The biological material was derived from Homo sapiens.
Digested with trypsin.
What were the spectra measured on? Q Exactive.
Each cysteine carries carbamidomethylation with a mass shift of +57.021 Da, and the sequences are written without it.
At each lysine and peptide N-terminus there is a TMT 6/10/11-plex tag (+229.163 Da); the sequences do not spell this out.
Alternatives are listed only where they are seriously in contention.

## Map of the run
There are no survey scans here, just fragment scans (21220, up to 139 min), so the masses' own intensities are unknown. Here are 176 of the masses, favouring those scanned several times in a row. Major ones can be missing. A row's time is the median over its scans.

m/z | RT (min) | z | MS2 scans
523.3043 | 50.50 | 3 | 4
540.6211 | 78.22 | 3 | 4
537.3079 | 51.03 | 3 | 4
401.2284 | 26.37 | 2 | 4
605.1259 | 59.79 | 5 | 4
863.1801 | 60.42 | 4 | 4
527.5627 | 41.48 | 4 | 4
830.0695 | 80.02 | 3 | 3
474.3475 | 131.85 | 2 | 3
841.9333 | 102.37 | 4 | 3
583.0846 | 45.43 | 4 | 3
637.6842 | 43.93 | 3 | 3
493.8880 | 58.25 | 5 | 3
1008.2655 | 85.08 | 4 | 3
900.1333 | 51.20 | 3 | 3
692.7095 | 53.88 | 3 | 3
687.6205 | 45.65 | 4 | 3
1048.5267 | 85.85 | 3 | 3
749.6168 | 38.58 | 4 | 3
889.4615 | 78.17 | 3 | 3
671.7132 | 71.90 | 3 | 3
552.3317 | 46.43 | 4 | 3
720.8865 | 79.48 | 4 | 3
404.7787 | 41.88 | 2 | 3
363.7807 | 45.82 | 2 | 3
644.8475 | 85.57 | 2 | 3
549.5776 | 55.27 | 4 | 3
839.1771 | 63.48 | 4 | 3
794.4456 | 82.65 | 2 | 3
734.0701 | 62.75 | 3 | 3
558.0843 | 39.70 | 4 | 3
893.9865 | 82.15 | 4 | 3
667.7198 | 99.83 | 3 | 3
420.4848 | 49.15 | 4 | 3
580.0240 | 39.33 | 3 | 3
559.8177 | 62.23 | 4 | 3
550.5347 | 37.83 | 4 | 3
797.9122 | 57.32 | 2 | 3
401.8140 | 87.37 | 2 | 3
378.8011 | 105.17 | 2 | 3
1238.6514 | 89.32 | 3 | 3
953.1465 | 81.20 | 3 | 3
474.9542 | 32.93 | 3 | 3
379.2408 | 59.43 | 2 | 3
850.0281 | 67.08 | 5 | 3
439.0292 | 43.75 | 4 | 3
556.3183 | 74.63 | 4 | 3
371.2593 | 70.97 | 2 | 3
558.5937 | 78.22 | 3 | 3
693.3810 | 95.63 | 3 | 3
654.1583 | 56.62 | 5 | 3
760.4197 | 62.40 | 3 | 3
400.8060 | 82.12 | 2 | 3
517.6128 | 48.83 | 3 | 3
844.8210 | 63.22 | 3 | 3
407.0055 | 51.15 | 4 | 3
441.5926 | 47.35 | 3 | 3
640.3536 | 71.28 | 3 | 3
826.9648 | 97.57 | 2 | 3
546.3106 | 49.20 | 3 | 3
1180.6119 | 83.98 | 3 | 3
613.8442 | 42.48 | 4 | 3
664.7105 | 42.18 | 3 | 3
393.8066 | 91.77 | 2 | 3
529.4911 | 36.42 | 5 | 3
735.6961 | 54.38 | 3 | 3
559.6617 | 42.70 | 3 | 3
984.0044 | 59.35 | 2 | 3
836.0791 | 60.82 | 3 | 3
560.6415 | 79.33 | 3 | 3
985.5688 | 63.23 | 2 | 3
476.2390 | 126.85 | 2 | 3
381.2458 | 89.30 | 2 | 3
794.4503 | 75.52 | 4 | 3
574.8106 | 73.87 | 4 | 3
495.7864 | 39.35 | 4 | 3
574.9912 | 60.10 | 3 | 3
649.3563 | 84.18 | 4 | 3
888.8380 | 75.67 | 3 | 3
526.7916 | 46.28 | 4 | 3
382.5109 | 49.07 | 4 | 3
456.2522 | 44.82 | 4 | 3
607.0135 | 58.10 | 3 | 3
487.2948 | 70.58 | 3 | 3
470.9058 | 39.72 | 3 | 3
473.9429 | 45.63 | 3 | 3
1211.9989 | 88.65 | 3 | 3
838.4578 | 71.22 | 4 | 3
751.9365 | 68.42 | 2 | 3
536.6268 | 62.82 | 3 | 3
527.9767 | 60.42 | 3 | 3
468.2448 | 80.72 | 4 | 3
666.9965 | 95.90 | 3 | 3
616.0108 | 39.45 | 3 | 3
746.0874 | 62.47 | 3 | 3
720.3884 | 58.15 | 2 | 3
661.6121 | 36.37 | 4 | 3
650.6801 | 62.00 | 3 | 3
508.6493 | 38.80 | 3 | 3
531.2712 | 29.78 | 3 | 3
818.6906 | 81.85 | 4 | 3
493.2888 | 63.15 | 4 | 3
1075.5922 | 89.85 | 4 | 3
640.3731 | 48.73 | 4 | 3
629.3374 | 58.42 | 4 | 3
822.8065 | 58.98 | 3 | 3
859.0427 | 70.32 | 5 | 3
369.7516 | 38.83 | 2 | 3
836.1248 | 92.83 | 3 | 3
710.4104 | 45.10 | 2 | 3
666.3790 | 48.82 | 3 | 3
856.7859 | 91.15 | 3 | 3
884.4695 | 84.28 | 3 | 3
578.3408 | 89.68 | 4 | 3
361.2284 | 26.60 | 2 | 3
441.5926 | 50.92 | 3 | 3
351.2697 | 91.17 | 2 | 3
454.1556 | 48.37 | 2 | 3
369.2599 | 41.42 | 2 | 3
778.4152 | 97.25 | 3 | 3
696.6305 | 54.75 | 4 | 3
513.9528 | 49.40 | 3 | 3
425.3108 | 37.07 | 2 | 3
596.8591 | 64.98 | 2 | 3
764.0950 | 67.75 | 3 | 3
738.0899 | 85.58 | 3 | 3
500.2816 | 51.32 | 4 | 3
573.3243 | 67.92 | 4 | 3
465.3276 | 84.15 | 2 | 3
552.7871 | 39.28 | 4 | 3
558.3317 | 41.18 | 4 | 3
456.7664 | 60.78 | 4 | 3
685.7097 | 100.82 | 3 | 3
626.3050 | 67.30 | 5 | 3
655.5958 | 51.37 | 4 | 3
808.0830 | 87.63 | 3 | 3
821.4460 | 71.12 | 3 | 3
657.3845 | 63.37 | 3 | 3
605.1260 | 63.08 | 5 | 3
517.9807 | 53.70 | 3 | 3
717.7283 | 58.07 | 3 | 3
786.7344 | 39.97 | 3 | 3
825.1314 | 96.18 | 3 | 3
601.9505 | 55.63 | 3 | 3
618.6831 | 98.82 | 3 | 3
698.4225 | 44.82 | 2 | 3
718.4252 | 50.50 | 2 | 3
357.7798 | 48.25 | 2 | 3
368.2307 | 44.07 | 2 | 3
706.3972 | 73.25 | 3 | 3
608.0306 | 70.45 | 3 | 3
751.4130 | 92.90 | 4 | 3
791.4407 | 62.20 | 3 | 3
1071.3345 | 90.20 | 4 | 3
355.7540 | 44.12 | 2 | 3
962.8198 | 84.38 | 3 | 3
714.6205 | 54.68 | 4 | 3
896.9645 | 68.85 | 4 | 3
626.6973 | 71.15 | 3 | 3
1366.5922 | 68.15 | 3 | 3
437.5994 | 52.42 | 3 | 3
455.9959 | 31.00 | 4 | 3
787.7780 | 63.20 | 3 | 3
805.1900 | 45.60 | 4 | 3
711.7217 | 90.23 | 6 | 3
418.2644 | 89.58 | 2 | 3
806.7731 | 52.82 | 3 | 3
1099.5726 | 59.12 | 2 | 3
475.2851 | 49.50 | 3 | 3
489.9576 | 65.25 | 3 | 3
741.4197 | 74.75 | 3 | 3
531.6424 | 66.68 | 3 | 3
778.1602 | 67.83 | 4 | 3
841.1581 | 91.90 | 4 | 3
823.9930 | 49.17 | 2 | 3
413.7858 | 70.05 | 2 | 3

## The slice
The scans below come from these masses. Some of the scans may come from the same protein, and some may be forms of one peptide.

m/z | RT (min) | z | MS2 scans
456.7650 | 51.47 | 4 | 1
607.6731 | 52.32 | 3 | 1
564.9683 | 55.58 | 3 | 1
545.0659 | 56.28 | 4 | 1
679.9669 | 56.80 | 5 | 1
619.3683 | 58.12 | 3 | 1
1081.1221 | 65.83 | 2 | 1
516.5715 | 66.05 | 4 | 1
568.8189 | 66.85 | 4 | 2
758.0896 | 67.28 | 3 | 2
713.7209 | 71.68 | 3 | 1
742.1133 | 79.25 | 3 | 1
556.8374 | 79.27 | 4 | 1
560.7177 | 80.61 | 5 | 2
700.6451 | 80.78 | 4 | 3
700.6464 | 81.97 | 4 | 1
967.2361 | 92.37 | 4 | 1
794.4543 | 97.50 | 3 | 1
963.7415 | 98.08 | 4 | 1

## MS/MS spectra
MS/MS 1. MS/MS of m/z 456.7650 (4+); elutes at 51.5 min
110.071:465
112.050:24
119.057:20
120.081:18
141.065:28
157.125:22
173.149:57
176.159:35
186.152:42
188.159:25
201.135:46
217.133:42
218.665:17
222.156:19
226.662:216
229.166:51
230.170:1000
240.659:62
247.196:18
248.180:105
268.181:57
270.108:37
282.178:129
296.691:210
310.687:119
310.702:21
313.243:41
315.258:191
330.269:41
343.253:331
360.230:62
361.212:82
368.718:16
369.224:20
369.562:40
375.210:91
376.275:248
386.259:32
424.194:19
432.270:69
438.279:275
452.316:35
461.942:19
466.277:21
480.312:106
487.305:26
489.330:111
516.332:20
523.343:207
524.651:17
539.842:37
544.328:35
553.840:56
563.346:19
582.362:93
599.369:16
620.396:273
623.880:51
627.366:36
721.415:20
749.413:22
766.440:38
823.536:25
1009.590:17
Peaks accounted for:
y1 376.275
y2 523.343
y3 620.396
y3 2+ 310.702
y4 2+ 489.330
y6 2+ 582.362
b1 343.253
b2 480.312
b2 2+ 240.659
b5 2+ 424.194
y7-H3PO4 2+ 623.880
b3-H3PO4 563.346
b3-H3PO4 2+ 282.178
b4-H3PO4 2+ 310.687
b5-H3PO4 749.413
b5-H3PO4 2+ 375.210
b6-H3PO4 2+ 553.840
a1 315.258
a2 452.316
precursor-H3PO4 4+ 432.270
internal EK 487.305
internal GEK 544.328
Imm-H 110.071
Imm-F 120.081
tag ion 230.170
Top candidate: IHT[Phospho]GEKPFK, low, 50% / LHT[Phospho]GEKPFK, low, 50%
These differ only by I and L, which have the same mass.

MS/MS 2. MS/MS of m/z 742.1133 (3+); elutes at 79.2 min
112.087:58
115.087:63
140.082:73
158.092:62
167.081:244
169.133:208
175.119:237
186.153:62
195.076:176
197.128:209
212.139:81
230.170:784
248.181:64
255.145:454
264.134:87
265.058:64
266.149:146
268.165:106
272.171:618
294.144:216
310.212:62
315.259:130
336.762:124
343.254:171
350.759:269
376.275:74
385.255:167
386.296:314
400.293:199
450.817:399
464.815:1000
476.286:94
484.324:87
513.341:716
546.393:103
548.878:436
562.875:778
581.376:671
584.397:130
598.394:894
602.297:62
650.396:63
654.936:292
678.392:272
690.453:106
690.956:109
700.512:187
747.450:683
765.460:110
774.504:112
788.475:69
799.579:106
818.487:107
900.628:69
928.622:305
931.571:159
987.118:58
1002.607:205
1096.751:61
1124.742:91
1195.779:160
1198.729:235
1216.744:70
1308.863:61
Peaks accounted for:
y1 175.119
y2 272.171
y3 385.255
y4 484.324
y5 581.376
b1 343.254
b2 700.512
b2 2+ 350.759
b3 799.579
b3 2+ 400.293
b4 928.622
b4 2+ 464.815
b5 2+ 513.341
b6 1124.742
b6 2+ 562.875
b7 1195.779
b7 2+ 598.394
b8 1308.863
b8 2+ 654.936
b9 2+ 690.453
y1-NH3 158.092
y2-NH3 255.145
y6-H3PO4 650.396
y7-H3PO4 747.450
y8-H3PO4 818.487
y9-H3PO4 931.571
y10-H3PO4 1002.607
y12-H3PO4 1198.729
a1 315.259
a4 900.628
a6 1096.751
internal PV-CO 169.133
internal PV 197.128
internal PS[Phospho] 265.058
internal PVA 268.165
internal PVI 310.212
Imm-R-NH3 112.087
tag ion 230.170
b9 2+ isotope 690.956
Top candidate: IKVEPVALAPS[Phospho]PVIPR, very high, 99%

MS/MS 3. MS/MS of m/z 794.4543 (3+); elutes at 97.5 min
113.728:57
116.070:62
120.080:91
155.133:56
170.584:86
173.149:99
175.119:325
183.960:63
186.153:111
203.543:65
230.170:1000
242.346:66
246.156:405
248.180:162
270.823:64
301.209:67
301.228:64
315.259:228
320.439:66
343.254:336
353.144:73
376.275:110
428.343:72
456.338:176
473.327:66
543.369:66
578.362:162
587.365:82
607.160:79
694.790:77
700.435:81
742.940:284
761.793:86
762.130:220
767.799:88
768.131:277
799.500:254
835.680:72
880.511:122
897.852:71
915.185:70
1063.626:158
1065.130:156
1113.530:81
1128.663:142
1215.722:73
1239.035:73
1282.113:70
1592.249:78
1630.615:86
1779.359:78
Peaks accounted for:
y1 175.119
y2 246.156
y6 700.435
y7 799.500
y10 1128.663
b1 343.254
b2 456.338
b3 543.369
b5-H2O 1063.626
b7-H3PO4 2+ 578.362
b10-H3PO4 2+ 742.940
a1 315.259
a2 428.343
precursor-H3PO4 3+ 761.793
tag ion 230.170
precursor-H3PO4 3+ isotope 762.130
Top candidate: LLST[Phospho]KGDTLDVVLLEAR, high, 90% / LLS[Phospho]TKGDTLDVVLLEAR, very low, 5%
Localization is not certain.

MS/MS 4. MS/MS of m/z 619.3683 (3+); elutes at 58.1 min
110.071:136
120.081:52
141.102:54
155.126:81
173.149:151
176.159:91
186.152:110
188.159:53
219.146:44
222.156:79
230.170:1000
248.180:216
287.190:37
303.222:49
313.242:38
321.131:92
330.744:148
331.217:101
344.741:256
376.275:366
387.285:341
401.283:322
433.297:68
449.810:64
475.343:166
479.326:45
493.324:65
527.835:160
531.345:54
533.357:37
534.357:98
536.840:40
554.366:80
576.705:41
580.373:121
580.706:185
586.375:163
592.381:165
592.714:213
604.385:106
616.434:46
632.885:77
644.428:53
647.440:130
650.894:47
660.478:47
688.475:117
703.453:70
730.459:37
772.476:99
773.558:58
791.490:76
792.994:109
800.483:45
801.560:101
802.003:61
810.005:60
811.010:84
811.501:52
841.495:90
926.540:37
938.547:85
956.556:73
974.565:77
Peaks accounted for:
y1 376.275
y2 475.343
y3 604.385
y4 703.453
b1 331.217
b2 688.475
b2 2+ 344.741
b3 801.560
b3 2+ 401.283
b4 2+ 449.810
b5 2+ 493.324
y5-H3PO4 772.476
y7-H3PO4 956.556
b6-H3PO4 2+ 527.835
a1 303.222
a2 660.478
a3 773.558
precursor-H3PO4 3+ 586.375
tag ion 230.170
Top candidate: TKLPSS[Phospho]VEVK picked at isotope +1, high, 95%

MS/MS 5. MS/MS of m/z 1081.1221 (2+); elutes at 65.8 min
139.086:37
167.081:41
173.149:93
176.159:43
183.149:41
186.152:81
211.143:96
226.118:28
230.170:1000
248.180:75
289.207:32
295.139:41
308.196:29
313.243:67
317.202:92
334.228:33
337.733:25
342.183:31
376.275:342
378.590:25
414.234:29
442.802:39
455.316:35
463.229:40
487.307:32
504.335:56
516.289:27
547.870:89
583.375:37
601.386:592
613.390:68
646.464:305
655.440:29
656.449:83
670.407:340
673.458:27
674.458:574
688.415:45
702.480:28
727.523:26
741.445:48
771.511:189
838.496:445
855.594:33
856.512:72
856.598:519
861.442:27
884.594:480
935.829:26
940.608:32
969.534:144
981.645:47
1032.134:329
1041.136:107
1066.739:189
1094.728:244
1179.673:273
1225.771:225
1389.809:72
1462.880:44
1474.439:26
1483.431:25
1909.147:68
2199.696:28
Peaks accounted for:
y1 376.275
y2 504.335
y3 601.386
b1 317.202
b2 674.458
b3 771.511
b4 884.594
b5 981.645
b6 1094.728
b6 2+ 547.870
b7 1225.771
b7 2+ 613.390
y2-NH3 487.307
y3-H2O 583.375
y4-H3PO4 670.407
y5-H3PO4 741.445
y6-H3PO4 838.496
y7-H3PO4 969.534
y9-H3PO4 1179.673
y11-H3PO4 1389.809
b2-H2O 656.449
b10-H3PO4 1462.880
a1 289.207
a2 646.464
a4 856.598
a6 1066.739
precursor-H3PO4 2+ 1032.134
internal PI-CO 183.149
internal PI 211.143
internal PQ 226.118
internal PIP 308.196
internal PIM 342.183
internal KP 455.316
tag ion 230.170
Top candidate: SKPIPIMPAS[Phospho]PQK, very high, 99%

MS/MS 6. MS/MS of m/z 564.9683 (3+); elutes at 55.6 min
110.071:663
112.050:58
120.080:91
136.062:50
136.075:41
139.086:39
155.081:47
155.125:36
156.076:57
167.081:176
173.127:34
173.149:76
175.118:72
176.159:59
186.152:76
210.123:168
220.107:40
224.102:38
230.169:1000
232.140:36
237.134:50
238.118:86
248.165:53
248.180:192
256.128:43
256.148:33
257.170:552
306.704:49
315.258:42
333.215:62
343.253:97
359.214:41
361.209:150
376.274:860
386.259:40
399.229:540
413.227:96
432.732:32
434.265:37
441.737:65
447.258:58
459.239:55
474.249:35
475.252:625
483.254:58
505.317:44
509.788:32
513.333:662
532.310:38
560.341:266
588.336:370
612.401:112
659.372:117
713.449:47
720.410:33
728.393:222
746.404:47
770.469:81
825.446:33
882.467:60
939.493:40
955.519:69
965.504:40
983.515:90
Peaks accounted for:
y1 376.274
y2 513.333
y2 2+ 257.170
y3 612.401
y3 2+ 306.704
y4 713.449
y5 770.469
y6 2+ 434.265
b1 361.209
b2 475.252
b3 588.336
b4 659.372
b5-H3PO4 728.393
b6-H3PO4 825.446
b7-H3PO4 882.467
b8-H3PO4 983.515
a1 333.215
a2 447.258
a3 560.341
precursor-H3PO4 3+ 532.310
internal PG 155.081
internal VH 237.134
internal PGT-H2O 238.118
internal PGT 256.128
Imm-H 110.071
tag ion 230.169
Top candidate: MNIAS[Phospho]PGTVHK, very high, 99%

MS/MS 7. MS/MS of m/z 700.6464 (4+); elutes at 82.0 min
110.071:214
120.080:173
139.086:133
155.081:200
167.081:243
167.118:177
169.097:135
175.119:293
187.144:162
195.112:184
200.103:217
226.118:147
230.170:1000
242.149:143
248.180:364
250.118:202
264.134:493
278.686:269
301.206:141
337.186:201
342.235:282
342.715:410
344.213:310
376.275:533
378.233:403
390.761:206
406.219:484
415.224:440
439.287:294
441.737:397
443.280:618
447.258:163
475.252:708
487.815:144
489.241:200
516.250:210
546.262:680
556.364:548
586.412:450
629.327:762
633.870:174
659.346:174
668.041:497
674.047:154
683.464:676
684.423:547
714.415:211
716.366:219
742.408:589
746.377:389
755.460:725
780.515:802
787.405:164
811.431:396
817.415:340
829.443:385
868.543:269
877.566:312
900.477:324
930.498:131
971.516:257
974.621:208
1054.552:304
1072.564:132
Peaks accounted for:
y1 376.275
y3 586.412
y4 683.464
y4 2+ 342.235
y5 780.515
y5 2+ 390.761
y6 877.566
y6 2+ 439.287
y7 974.621
y7 2+ 487.815
b1 301.206
b3 443.280
b4 556.364
b5 684.423
b6 755.460
b7 868.543
tag ion 230.170
Top candidate: AAALQALQAQAPTS[Phospho]PPPPPPPLK, high, 85% / AAALQALQAQAPT[Phospho]SPPPPPPPLK, very low, 15%
Localization is not certain.

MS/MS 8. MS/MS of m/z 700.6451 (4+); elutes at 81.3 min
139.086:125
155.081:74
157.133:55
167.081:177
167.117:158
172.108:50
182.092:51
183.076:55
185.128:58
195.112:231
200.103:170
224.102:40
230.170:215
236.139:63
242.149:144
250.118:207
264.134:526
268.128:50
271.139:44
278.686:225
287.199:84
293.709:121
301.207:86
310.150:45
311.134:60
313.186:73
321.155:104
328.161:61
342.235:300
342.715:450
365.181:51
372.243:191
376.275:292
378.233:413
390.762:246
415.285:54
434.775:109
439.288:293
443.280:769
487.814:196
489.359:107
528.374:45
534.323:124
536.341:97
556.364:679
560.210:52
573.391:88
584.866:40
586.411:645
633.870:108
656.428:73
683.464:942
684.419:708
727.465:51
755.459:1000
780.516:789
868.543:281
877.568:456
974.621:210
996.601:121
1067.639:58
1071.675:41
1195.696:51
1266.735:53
Same precursor as scan 7. The peaks in common include scan 7's y4, y4 2+, y5, y5 2+, y6, y6 2+, y7 and y7 2+.
Peaks accounted for:
y1 376.275
y2 489.359
y3 586.411
y3 2+ 293.709
y4 683.464
y4 2+ 342.235
y5 780.516
y5 2+ 390.762
y6 877.568
y6 2+ 439.288
y7 974.621
y7 2+ 487.814
y8 1071.675
y8 2+ 536.341
y9 2+ 584.866
b1 301.207
b2 372.243
b3 443.280
b4 556.364
b5 684.419
b6 755.459
b7 868.543
b8 996.601
b9 1067.639
b10 1195.696
b11 1266.735
a3 415.285
a5 656.428
a6 727.465
internal AL-CO 157.133
internal PP-CO 167.117
internal QA-CO 172.108
internal AL 185.128
internal PP 195.112
internal QA 200.103
internal LQ 242.149
internal AQA 271.139
internal ALQ 313.186
internal QAQ 328.161
internal PTS[Phospho]PP 560.210
tag ion 230.170
Top candidate: AAALQALQAQAPTS[Phospho]PPPPPPPLK, moderate, 80% / AAALQALQAQAPT[Phospho]SPPPPPPPLK, very low, 15%
Localization is not certain.

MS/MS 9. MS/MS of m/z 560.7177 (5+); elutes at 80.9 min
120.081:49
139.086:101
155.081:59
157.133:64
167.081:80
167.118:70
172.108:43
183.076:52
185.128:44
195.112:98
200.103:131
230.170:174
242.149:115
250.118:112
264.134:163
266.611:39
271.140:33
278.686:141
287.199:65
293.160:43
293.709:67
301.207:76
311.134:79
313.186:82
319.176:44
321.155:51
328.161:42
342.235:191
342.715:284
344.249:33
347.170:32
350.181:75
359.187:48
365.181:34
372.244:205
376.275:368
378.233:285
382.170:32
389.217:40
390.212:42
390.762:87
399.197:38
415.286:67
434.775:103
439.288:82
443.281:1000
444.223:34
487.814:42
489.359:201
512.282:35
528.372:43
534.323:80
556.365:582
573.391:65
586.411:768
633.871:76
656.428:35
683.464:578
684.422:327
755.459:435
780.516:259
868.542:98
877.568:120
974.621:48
Same neutral mass as scan 7, in a different charge state. Shared peaks include that scan's y4, y4 2+, y5, y5 2+, y6, y6 2+, y7 and y7 2+.
Peaks accounted for:
y1 376.275
y2 489.359
y3 586.411
y3 2+ 293.709
y4 683.464
y4 2+ 342.235
y5 780.516
y5 2+ 390.762
y6 877.568
y6 2+ 439.288
y7 974.621
y7 2+ 487.814
b1 301.207
b2 372.244
b3 443.281
b4 556.365
b5 684.422
b6 755.459
b7 868.542
a2 344.249
a3 415.286
a4 528.372
a5 656.428
internal AL-CO 157.133
internal PP-CO 167.118
internal QA-CO 172.108
internal AL 185.128
internal PP 195.112
internal QA 200.103
internal LQ 242.149
internal AQA 271.140
internal ALQ 313.186
internal QAQ 328.161
internal PPPP 389.217
internal QAQA 399.197
tag ion 230.170
Top candidate: AAALQALQAQAPTS[Phospho]PPPPPPPLK, high, 85% / AAALQALQAQAPT[Phospho]SPPPPPPPLK, very low, 15%
Localization is not certain.

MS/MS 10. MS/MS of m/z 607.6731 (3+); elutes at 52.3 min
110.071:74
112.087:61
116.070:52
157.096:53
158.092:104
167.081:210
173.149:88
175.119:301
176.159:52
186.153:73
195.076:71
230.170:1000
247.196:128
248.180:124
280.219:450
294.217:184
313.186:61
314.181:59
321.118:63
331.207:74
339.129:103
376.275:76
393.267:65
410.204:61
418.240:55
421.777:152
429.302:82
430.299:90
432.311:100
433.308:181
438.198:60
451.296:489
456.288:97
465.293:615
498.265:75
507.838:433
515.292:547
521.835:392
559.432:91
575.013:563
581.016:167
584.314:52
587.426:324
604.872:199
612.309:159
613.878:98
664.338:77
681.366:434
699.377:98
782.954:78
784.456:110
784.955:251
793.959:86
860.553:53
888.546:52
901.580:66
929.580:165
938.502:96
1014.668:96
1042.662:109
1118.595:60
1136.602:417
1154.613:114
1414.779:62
Peaks accounted for:
y1 175.119
y3 331.207
y4 418.240
y5 515.292
b1 587.426
b1 2+ 294.217
b3 2+ 393.267
b4 2+ 421.777
b5 929.580
b5 2+ 465.293
b6 1042.662
b6 2+ 521.835
y1-NH3 158.092
y3-NH3 314.181
y5-NH3 498.265
y6-H3PO4 584.314
y7-H3PO4 681.366
y10-H3PO4 938.502
y12-H3PO4 1136.602
b5-H2O 2+ 456.288
b8-H3PO4 2+ 604.872
a1 559.432
a5 901.580
a6 1014.668
precursor-H3PO4 3+ 575.013
internal GV 157.096
Imm-R-NH3 112.087
tag ion 230.170
Top candidate: KPTGSLPS[Phospho]PSGVR, very high, 99%

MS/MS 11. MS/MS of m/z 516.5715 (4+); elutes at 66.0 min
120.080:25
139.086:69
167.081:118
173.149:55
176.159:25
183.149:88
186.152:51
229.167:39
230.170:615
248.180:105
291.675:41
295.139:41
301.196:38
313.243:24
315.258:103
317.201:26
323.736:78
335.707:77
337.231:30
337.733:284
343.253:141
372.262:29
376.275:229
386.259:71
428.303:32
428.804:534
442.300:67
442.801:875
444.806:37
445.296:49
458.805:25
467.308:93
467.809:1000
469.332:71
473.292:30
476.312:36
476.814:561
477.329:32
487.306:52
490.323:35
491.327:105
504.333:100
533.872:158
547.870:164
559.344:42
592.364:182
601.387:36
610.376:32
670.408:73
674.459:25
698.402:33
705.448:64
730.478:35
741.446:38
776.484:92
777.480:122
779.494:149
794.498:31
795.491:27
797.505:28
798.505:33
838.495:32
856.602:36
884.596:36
Compared with scan 5, this peptide measures about 97.97 Da lighter. Shared peaks include that scan's b1, b2, b4, b6 2+, y1, y2 and y3.
Peaks accounted for:
y1 376.275
y2 504.333
y3 601.387
y3 2+ 301.196
y4 670.408
y4 2+ 335.707
y5 741.446
y6 838.495
b1 317.201
b2 674.459
b2 2+ 337.733
b3 2+ 386.259
b4 884.596
b4 2+ 442.801
b5 2+ 491.327
b6 2+ 547.870
y2-NH3 487.306
a4 856.602
internal S[Dehydrated]PQ 295.139
tag ion 230.170
Top candidate: SKPIPIMPAS[Dehydrated]PQK, high, 90%

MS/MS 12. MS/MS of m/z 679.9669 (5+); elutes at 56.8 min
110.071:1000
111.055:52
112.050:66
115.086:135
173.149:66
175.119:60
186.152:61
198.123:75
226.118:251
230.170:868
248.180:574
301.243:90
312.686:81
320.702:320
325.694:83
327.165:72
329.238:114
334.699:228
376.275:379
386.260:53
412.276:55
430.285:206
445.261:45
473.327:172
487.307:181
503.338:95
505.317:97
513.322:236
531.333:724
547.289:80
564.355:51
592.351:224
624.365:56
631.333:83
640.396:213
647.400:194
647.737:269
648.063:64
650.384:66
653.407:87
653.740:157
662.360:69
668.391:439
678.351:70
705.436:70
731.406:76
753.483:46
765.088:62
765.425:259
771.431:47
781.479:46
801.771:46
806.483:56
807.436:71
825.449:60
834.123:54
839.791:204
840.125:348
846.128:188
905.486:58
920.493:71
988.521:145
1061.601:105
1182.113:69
Peaks accounted for:
y1 376.275
y2 505.317
y3 592.351
y4 705.436
y5 806.483
y8 1061.601
y12 2+ 765.425
b1 329.238
b2 430.285
b3 531.333
b4 668.391
b4 2+ 334.699
b5 781.479
y2-H2O 487.307
y13-NH3 2+ 807.436
b2-H2O 412.276
b3-H2O 513.322
b4-H2O 650.384
b4-H2O 2+ 325.694
a1 301.243
a3 503.338
a4 640.396
a5 753.483
internal PQ-CO 198.123
internal PQ 226.118
Imm-H 110.071
tag ion 230.170
Top candidate: VTTHIPQT[Phospho]PVRPETPNRTPSATLSEK, low, 55% / VTTHIPQTPVRPET[Phospho]PNRTPSATLSEK, very low, 35%
Localization is not certain.

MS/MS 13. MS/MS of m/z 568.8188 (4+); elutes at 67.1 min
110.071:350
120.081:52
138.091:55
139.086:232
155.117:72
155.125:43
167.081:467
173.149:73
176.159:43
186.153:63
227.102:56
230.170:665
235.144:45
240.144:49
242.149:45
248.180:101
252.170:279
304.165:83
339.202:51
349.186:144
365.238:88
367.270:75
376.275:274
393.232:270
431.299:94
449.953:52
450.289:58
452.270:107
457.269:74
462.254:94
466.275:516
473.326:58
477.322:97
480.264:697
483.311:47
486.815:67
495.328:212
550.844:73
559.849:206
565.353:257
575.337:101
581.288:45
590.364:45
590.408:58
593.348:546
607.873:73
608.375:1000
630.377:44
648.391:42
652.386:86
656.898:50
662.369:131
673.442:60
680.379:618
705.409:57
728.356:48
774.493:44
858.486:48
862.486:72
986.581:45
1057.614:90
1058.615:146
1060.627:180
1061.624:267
Peaks accounted for:
y1 376.275
y2 2+ 367.270
y3 2+ 431.299
y4 2+ 495.328
y5 2+ 559.849
y6 2+ 608.375
y7 2+ 656.898
b1 393.232
b2 480.264
b3 593.348
b4 680.379
y4-NH3 2+ 486.815
y5-H2O 2+ 550.844
y7-NH3 2+ 648.391
b2-H2O 462.254
b3-H2O 575.337
b4-H2O 662.369
b6-H3PO4 862.486
a1 365.238
a2 452.270
a3 565.353
a4 652.386
internal PE 227.102
tag ion 230.170
Top candidate: YSISLS[Phospho]PPEQQKK, very high, 99%

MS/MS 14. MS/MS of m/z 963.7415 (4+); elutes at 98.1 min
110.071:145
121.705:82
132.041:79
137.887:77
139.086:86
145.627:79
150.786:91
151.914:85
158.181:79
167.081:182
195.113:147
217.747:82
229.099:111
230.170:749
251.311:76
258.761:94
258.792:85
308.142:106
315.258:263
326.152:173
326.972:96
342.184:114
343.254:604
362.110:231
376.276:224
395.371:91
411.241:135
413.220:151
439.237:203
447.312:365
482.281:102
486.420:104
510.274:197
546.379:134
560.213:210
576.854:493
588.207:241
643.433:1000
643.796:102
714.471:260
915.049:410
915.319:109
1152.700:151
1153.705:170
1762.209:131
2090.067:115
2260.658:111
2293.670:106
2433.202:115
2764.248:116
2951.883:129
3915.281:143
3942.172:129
Peaks accounted for:
y1 376.276
y2 447.312
y3 546.379
y4 643.433
y5 714.471
y9 1152.700
y9 2+ 576.854
b1 343.254
a1 315.258
internal PPM 326.152
internal PML 342.184
internal PPS[Phospho] 362.110
internal PMLA 413.220
internal PPML 439.237
internal PPMLA 510.274
internal PPS[Phospho]PE 588.207
Imm-H 110.071
tag ion 230.170
y9 isotope 1153.705
Top candidate: IPPMLS[Phospho]PVHVQDSTDLAPPS[Phospho]PEPPMLAPVAK picked at isotope +2, very low, 35% / IPPMLS[Phospho]PVHVQDS[Phospho]TDLAPPSPEPPMLAPVAK picked at isotope +2, very low, 10% / IPPMLS[Phospho]PVHVQDST[Phospho]DLAPPSPEPPMLAPVAK picked at isotope +2, very low, 10%
Localization is not certain.

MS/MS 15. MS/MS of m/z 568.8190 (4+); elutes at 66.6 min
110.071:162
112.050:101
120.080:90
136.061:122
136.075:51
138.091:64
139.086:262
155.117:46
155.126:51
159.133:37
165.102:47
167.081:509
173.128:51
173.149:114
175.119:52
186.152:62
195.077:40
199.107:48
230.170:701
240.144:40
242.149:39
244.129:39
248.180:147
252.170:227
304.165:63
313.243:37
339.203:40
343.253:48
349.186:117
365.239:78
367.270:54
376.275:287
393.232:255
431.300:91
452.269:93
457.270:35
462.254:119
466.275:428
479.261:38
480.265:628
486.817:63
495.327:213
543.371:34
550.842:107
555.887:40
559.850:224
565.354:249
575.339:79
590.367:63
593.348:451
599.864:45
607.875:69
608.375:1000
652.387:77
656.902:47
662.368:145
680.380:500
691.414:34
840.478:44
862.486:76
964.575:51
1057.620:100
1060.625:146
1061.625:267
The same precursor as scan 13. Recurring here: scan 13's b4, y1, y2 2+, y3 2+, y4 2+, y5 2+, y6 2+ and y7 2+.
Peaks accounted for:
y1 376.275
y2 2+ 367.270
y3 2+ 431.300
y4 2+ 495.327
y5 2+ 559.850
y6 2+ 608.375
y7 2+ 656.902
b1 393.232
b2 480.265
b3 593.348
b4 680.380
y4-NH3 2+ 486.817
y5-H2O 2+ 550.842
y6-NH3 2+ 599.864
y8-H3PO4 2+ 691.414
b2-H2O 462.254
b3-H2O 575.339
b4-H2O 662.368
b6-H3PO4 862.486
a1 365.239
a2 452.269
a3 565.354
a4 652.387
internal PEQQK 840.478
Imm-Y 136.075
tag ion 230.170
Top candidate: YSISLS[Phospho]PPEQQKK, very high, 99%

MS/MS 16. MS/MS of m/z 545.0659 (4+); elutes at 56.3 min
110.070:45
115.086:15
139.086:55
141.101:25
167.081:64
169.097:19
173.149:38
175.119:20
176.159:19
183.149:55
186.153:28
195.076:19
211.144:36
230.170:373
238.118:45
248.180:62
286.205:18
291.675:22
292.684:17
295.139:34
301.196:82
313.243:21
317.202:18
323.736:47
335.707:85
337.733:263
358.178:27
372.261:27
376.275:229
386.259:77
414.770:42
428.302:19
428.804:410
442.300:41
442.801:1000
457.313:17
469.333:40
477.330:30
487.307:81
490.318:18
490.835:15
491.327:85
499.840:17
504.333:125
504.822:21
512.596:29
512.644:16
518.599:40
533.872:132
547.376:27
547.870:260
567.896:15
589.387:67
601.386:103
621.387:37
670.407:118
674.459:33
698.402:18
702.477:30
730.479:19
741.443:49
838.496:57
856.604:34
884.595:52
Against scan 5, the neutral mass is about 16.00 Da heavier. Shared peaks include scan 5's b1, b2, b4, b6 2+, y1, y2 and y3. Shifted by that mass, divided by the ion's charge: that scan's b7 2+ to 621.387.
Peaks accounted for:
y1 376.275
y2 504.333
y3 601.386
y3 2+ 301.196
b1 317.202
b2 674.459
b2 2+ 337.733
b3 2+ 386.259
b4 884.595
b4 2+ 442.801
b5 2+ 491.327
b6 2+ 547.870
b7 2+ 621.387
y2-NH3 487.307
y3-NH3 2+ 292.684
y4-H3PO4 670.407
y4-H3PO4 2+ 335.707
y5-H3PO4 741.443
y6-H3PO4 838.496
a4 856.604
internal PA-CO 141.101
internal PA 169.097
internal PI-CO 183.149
internal PI 211.144
internal PIM[Oxidation] 358.178
tag ion 230.170
Top candidate: SKPIPIM[Oxidation]PAS[Phospho]PQK, very high, 99%

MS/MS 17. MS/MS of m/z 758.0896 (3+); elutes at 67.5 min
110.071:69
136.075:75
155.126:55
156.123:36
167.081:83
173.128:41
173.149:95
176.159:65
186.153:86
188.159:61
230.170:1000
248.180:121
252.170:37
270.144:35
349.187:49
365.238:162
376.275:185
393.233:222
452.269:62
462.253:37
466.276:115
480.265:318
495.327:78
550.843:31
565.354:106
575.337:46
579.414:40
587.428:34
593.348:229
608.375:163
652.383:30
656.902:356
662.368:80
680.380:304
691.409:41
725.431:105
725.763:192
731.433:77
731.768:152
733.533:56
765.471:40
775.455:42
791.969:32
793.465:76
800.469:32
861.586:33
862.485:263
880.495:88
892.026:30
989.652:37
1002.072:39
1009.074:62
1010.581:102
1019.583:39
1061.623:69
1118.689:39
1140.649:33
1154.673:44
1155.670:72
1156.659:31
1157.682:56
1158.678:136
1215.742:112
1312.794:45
Same neutral mass as scan 15, in a different charge state. Shared peaks include that scan's b1, b2, b3, b4, y1, y4 2+, y6 2+ and y7 2+.
Peaks accounted for:
y1 376.275
y2 733.533
y3 861.586
y4 989.652
y4 2+ 495.327
y5 1118.689
y6 1215.742
y6 2+ 608.375
y7 1312.794
y7 2+ 656.902
b1 393.233
b2 480.265
b3 593.348
b4 680.380
b5 793.465
y5-H2O 2+ 550.843
y8-H3PO4 2+ 691.409
b2-H2O 462.253
b3-H2O 575.337
b4-H2O 662.368
b5-H2O 775.455
b6-H3PO4 862.485
a1 365.238
a2 452.269
a3 565.354
a4 652.383
a5 765.471
precursor-H3PO4 3+ 725.431
Imm-Y 136.075
tag ion 230.170
precursor-H3PO4 3+ isotope 725.763
Top candidate: YSISLS[Phospho]PPEQQKK, very high, 99%

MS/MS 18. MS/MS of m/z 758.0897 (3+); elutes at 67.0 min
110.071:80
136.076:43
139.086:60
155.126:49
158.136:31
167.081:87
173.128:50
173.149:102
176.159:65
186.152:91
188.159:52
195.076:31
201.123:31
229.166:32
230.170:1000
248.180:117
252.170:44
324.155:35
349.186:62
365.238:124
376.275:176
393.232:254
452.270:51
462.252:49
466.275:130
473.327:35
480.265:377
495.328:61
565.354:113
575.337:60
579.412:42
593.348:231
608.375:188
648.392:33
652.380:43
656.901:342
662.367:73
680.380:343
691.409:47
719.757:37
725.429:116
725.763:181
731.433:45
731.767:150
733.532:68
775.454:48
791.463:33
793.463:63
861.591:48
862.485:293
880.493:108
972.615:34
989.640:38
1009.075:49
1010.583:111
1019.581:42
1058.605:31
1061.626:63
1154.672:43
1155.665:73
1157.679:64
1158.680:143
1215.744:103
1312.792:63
The same precursor as scan 17. The peaks in common include that scan's y2, y3, y4, y4 2+, y6, y6 2+, y7 and y7 2+.
Peaks accounted for:
y1 376.275
y2 733.532
y3 861.591
y4 989.640
y4 2+ 495.328
y6 1215.744
y6 2+ 608.375
y7 1312.792
y7 2+ 656.901
b1 393.232
b2 480.265
b3 593.348
b4 680.380
b5 793.463
y4-NH3 972.615
y7-NH3 2+ 648.392
y8-H3PO4 2+ 691.409
y10-H3PO4 2+ 791.463
b2-H2O 462.252
b3-H2O 575.337
b4-H2O 662.367
b5-H2O 775.454
b6-H3PO4 862.485
a1 365.238
a2 452.270
a3 565.354
a4 652.380
precursor-H3PO4 3+ 725.429
internal SI-CO 173.128
internal SI 201.123
internal PPE 324.155
Imm-Y 136.076
tag ion 230.170
precursor-H3PO4 3+ isotope 725.763
Top candidate: YSISLS[Phospho]PPEQQKK, very high, 99%

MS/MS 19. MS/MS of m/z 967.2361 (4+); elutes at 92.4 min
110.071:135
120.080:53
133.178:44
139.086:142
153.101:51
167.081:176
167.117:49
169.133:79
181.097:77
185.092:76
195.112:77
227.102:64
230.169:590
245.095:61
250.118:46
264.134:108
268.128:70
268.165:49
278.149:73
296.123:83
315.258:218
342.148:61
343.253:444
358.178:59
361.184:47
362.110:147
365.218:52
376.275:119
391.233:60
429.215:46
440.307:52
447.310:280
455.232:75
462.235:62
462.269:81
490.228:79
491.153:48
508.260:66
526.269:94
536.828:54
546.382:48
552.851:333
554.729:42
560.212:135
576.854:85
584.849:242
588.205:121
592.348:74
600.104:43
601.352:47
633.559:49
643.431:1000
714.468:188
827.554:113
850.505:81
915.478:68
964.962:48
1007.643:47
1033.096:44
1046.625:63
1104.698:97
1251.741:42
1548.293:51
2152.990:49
Peaks accounted for:
y1 376.275
y2 447.310
y3 546.382
y4 643.431
y5 714.468
y6 827.554
y9 2+ 584.849
b1 343.253
b2 440.307
y8-CH4SO 1007.643
y9-CH4SO 1104.698
y9-CH4SO 2+ 552.851
b6-H3PO4 850.505
b8-H3PO4 1046.625
b9-H3PO4 2+ 592.348
a1 315.258
internal PP-CO 167.117
internal PP 195.112
internal PE 227.102
internal PM[Oxidation] 245.095
internal APV 268.165
internal PPM[Oxidation] 342.148
internal PM[Oxidation]L 358.178
internal PPS[Phospho] 362.110
internal PM[Oxidation]LA 429.215
internal PPM[Oxidation]L 455.232
internal PS[Phospho]PE 491.153
internal PPM[Oxidation]LA 526.269
internal PPS[Phospho]PE 588.205
Imm-H 110.071
tag ion 230.169
Top candidate: IPPMLS[Phospho]PVHVQDSTDLAPPS[Phospho]PEPPM[Oxidation]LAPVAK, low, 50% / IPPMLS[Phospho]PVHVQDS[Phospho]TDLAPPSPEPPM[Oxidation]LAPVAK, very low, 20% / IPPMLS[Phospho]PVHVQDST[Phospho]DLAPPSPEPPM[Oxidation]LAPVAK, very low, 15%
Localization is not certain.

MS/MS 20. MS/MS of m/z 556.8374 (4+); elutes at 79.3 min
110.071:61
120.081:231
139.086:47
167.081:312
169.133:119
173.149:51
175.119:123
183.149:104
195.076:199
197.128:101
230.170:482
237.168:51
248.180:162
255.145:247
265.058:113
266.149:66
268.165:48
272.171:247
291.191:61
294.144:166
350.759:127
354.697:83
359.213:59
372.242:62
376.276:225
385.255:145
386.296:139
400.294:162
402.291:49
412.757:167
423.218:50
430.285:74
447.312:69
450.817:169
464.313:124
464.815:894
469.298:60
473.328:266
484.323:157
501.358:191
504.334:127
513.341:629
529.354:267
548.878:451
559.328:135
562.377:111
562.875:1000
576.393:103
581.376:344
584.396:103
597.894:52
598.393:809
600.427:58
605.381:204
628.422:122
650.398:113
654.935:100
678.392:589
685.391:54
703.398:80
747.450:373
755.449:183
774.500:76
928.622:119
The same neutral mass as scan 2, in a different charge state and at about the same time. Recurring here: that scan's b6 2+, b7 2+, b8 2+, y1, y2, y3, y4 and y5.
Peaks accounted for:
y1 175.119
y2 272.171
y3 385.255
y4 484.323
y5 581.376
y5 2+ 291.191
y7 2+ 423.218
b2 2+ 350.759
b3 2+ 400.294
b4 928.622
b4 2+ 464.815
b5 2+ 513.341
b6 2+ 562.875
b7 2+ 598.393
b8 2+ 654.935
y2-NH3 255.145
y6-H3PO4 650.398
y7-H3PO4 747.450
b5-H2O 2+ 504.334
internal PV-CO 169.133
internal PV 197.128
internal PS[Phospho] 265.058
internal PVA 268.165
tag ion 230.170
Top candidate: IKVEPVALAPS[Phospho]PVIPR, very high, 99%

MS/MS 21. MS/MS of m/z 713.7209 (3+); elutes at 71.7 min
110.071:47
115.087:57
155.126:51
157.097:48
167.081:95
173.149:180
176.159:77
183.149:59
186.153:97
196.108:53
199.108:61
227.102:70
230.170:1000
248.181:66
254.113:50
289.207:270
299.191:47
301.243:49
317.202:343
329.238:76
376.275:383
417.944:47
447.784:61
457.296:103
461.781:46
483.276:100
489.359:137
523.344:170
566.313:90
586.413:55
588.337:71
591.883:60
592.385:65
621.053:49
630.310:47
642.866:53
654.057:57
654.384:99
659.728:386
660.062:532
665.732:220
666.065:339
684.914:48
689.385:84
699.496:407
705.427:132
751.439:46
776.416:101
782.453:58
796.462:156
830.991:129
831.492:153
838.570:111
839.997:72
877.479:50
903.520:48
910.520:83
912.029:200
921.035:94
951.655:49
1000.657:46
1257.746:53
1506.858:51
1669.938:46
Peaks accounted for:
y1 376.275
y2 489.359
y4 699.496
b1 317.202
y5-NH3 838.570
y6-NH3 951.655
b3-H3PO4 483.276
b4-H3PO4 630.310
a1 289.207
tag ion 230.170
Top candidate: SPS[Phospho]M[Oxidation]PCSVIRPILK, moderate, 75% / SPSM[Oxidation]PCS[Phospho]VIRPILK, very low, 10% / S[Phospho]PSM[Oxidation]PCSVIRPILK, very low, 5%
Localization is not certain.

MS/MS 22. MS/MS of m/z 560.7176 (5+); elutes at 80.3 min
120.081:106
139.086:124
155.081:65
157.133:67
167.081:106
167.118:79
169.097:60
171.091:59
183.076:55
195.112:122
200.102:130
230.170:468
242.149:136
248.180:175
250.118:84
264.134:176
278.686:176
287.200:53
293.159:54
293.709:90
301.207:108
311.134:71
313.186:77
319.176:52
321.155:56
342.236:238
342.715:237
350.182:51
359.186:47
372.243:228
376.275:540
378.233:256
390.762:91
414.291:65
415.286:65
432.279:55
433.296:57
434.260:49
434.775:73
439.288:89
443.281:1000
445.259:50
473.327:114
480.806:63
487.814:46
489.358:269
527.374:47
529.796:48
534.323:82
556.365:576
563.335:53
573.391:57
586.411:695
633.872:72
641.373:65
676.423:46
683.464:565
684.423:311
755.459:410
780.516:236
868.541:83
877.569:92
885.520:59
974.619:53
Same precursor as scan 9. The peaks in common include scan 9's y4, y4 2+, y5, y5 2+, y6, y6 2+, y7 and y7 2+.
Peaks accounted for:
y1 376.275
y2 489.358
y3 586.411
y3 2+ 293.709
y4 683.464
y4 2+ 342.236
y5 780.516
y5 2+ 390.762
y6 877.569
y6 2+ 439.288
y7 974.619
y7 2+ 487.814
b1 301.207
b2 372.243
b3 443.281
b4 556.365
b5 684.423
b6 755.459
b7 868.541
a3 415.286
internal PP-CO 167.118
internal AP 169.097
internal PP 195.112
internal QA 200.102
internal LQ 242.149
internal ALQ 313.186
tag ion 230.170
Top candidate: AAALQALQAQAPTS[Phospho]PPPPPPPLK, high, 85% / AAALQALQAQAPT[Phospho]SPPPPPPPLK, very low, 15%
Localization is not certain.

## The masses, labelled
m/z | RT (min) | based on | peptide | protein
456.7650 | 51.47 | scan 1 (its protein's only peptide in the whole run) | IHT[Phospho]GEKPFK (I or L uncertain) | ZNF619 (or a close relative) (rests on one peptide)
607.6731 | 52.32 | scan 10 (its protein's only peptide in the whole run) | KPTGSLPS[Phospho]PSGVR | EML1 (rests on one peptide)
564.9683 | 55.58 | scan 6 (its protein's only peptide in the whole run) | MNIAS[Phospho]PGTVHK | SNRK (rests on one peptide)
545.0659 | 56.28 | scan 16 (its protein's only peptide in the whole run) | SKPIPIM[Oxidation]PAS[Phospho]PQK | DNM1L (rests on one peptide)
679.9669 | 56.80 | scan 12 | VTTHIPQT[Phospho]PVRPETPNRTPSATLSEK (site uncertain) | TAF3
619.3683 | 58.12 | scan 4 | TKLPSS[Phospho]VEVK picked at isotope +1 | TAF3
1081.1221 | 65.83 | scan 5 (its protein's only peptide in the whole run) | SKPIPIMPAS[Phospho]PQK | DNM1L (rests on one peptide)
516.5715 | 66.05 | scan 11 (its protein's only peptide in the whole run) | SKPIPIMPAS[Dehydrated]PQK | DNM1L (rests on one peptide)
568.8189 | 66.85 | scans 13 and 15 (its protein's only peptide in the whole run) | YSISLS[Phospho]PPEQQKK | ACAP2 (rests on one peptide)
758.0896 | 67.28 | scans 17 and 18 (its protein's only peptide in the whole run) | YSISLS[Phospho]PPEQQKK | ACAP2 (rests on one peptide)
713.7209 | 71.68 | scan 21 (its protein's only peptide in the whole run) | SPS[Phospho]M[Oxidation]PCSVIRPILK (site uncertain) | CDC25B (rests on one peptide)
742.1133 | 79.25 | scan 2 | IKVEPVALAPS[Phospho]PVIPR | TAF3
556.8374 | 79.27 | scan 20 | IKVEPVALAPS[Phospho]PVIPR | TAF3
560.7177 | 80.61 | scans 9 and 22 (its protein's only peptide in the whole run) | AAALQALQAQAPTS[Phospho]PPPPPPPLK (site uncertain) | ZNF579 (rests on one peptide)
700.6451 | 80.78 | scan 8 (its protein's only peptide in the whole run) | AAALQALQAQAPTS[Phospho]PPPPPPPLK (site uncertain) | ZNF579 (rests on one peptide)
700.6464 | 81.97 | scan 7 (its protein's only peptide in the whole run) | AAALQALQAQAPTS[Phospho]PPPPPPPLK (site uncertain) | ZNF579 (rests on one peptide)
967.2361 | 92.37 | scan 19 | IPPMLS[Phospho]PVHVQDSTDLAPPS[Phospho]PEPPM[Oxidation]LAPVAK (site uncertain) | TAF3
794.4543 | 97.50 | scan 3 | LLST[Phospho]KGDTLDVVLLEAR (site uncertain) | TAF3
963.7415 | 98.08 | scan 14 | IPPMLS[Phospho]PVHVQDSTDLAPPS[Phospho]PEPPMLAPVAK picked at isotope +2 (only a guess) | TAF3, if the peptide is right

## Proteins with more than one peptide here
- Scans 2, 3, 4, 12, 19 and 20: 5 peptides of Transcription initiation factor TFIID subunit 3 (TAF3, Q5VWG9). These scans cover residues 197-213, 224-254, 326-351, 513-522 and 745-760 of its 929 residues. Scan 14 may belong here too.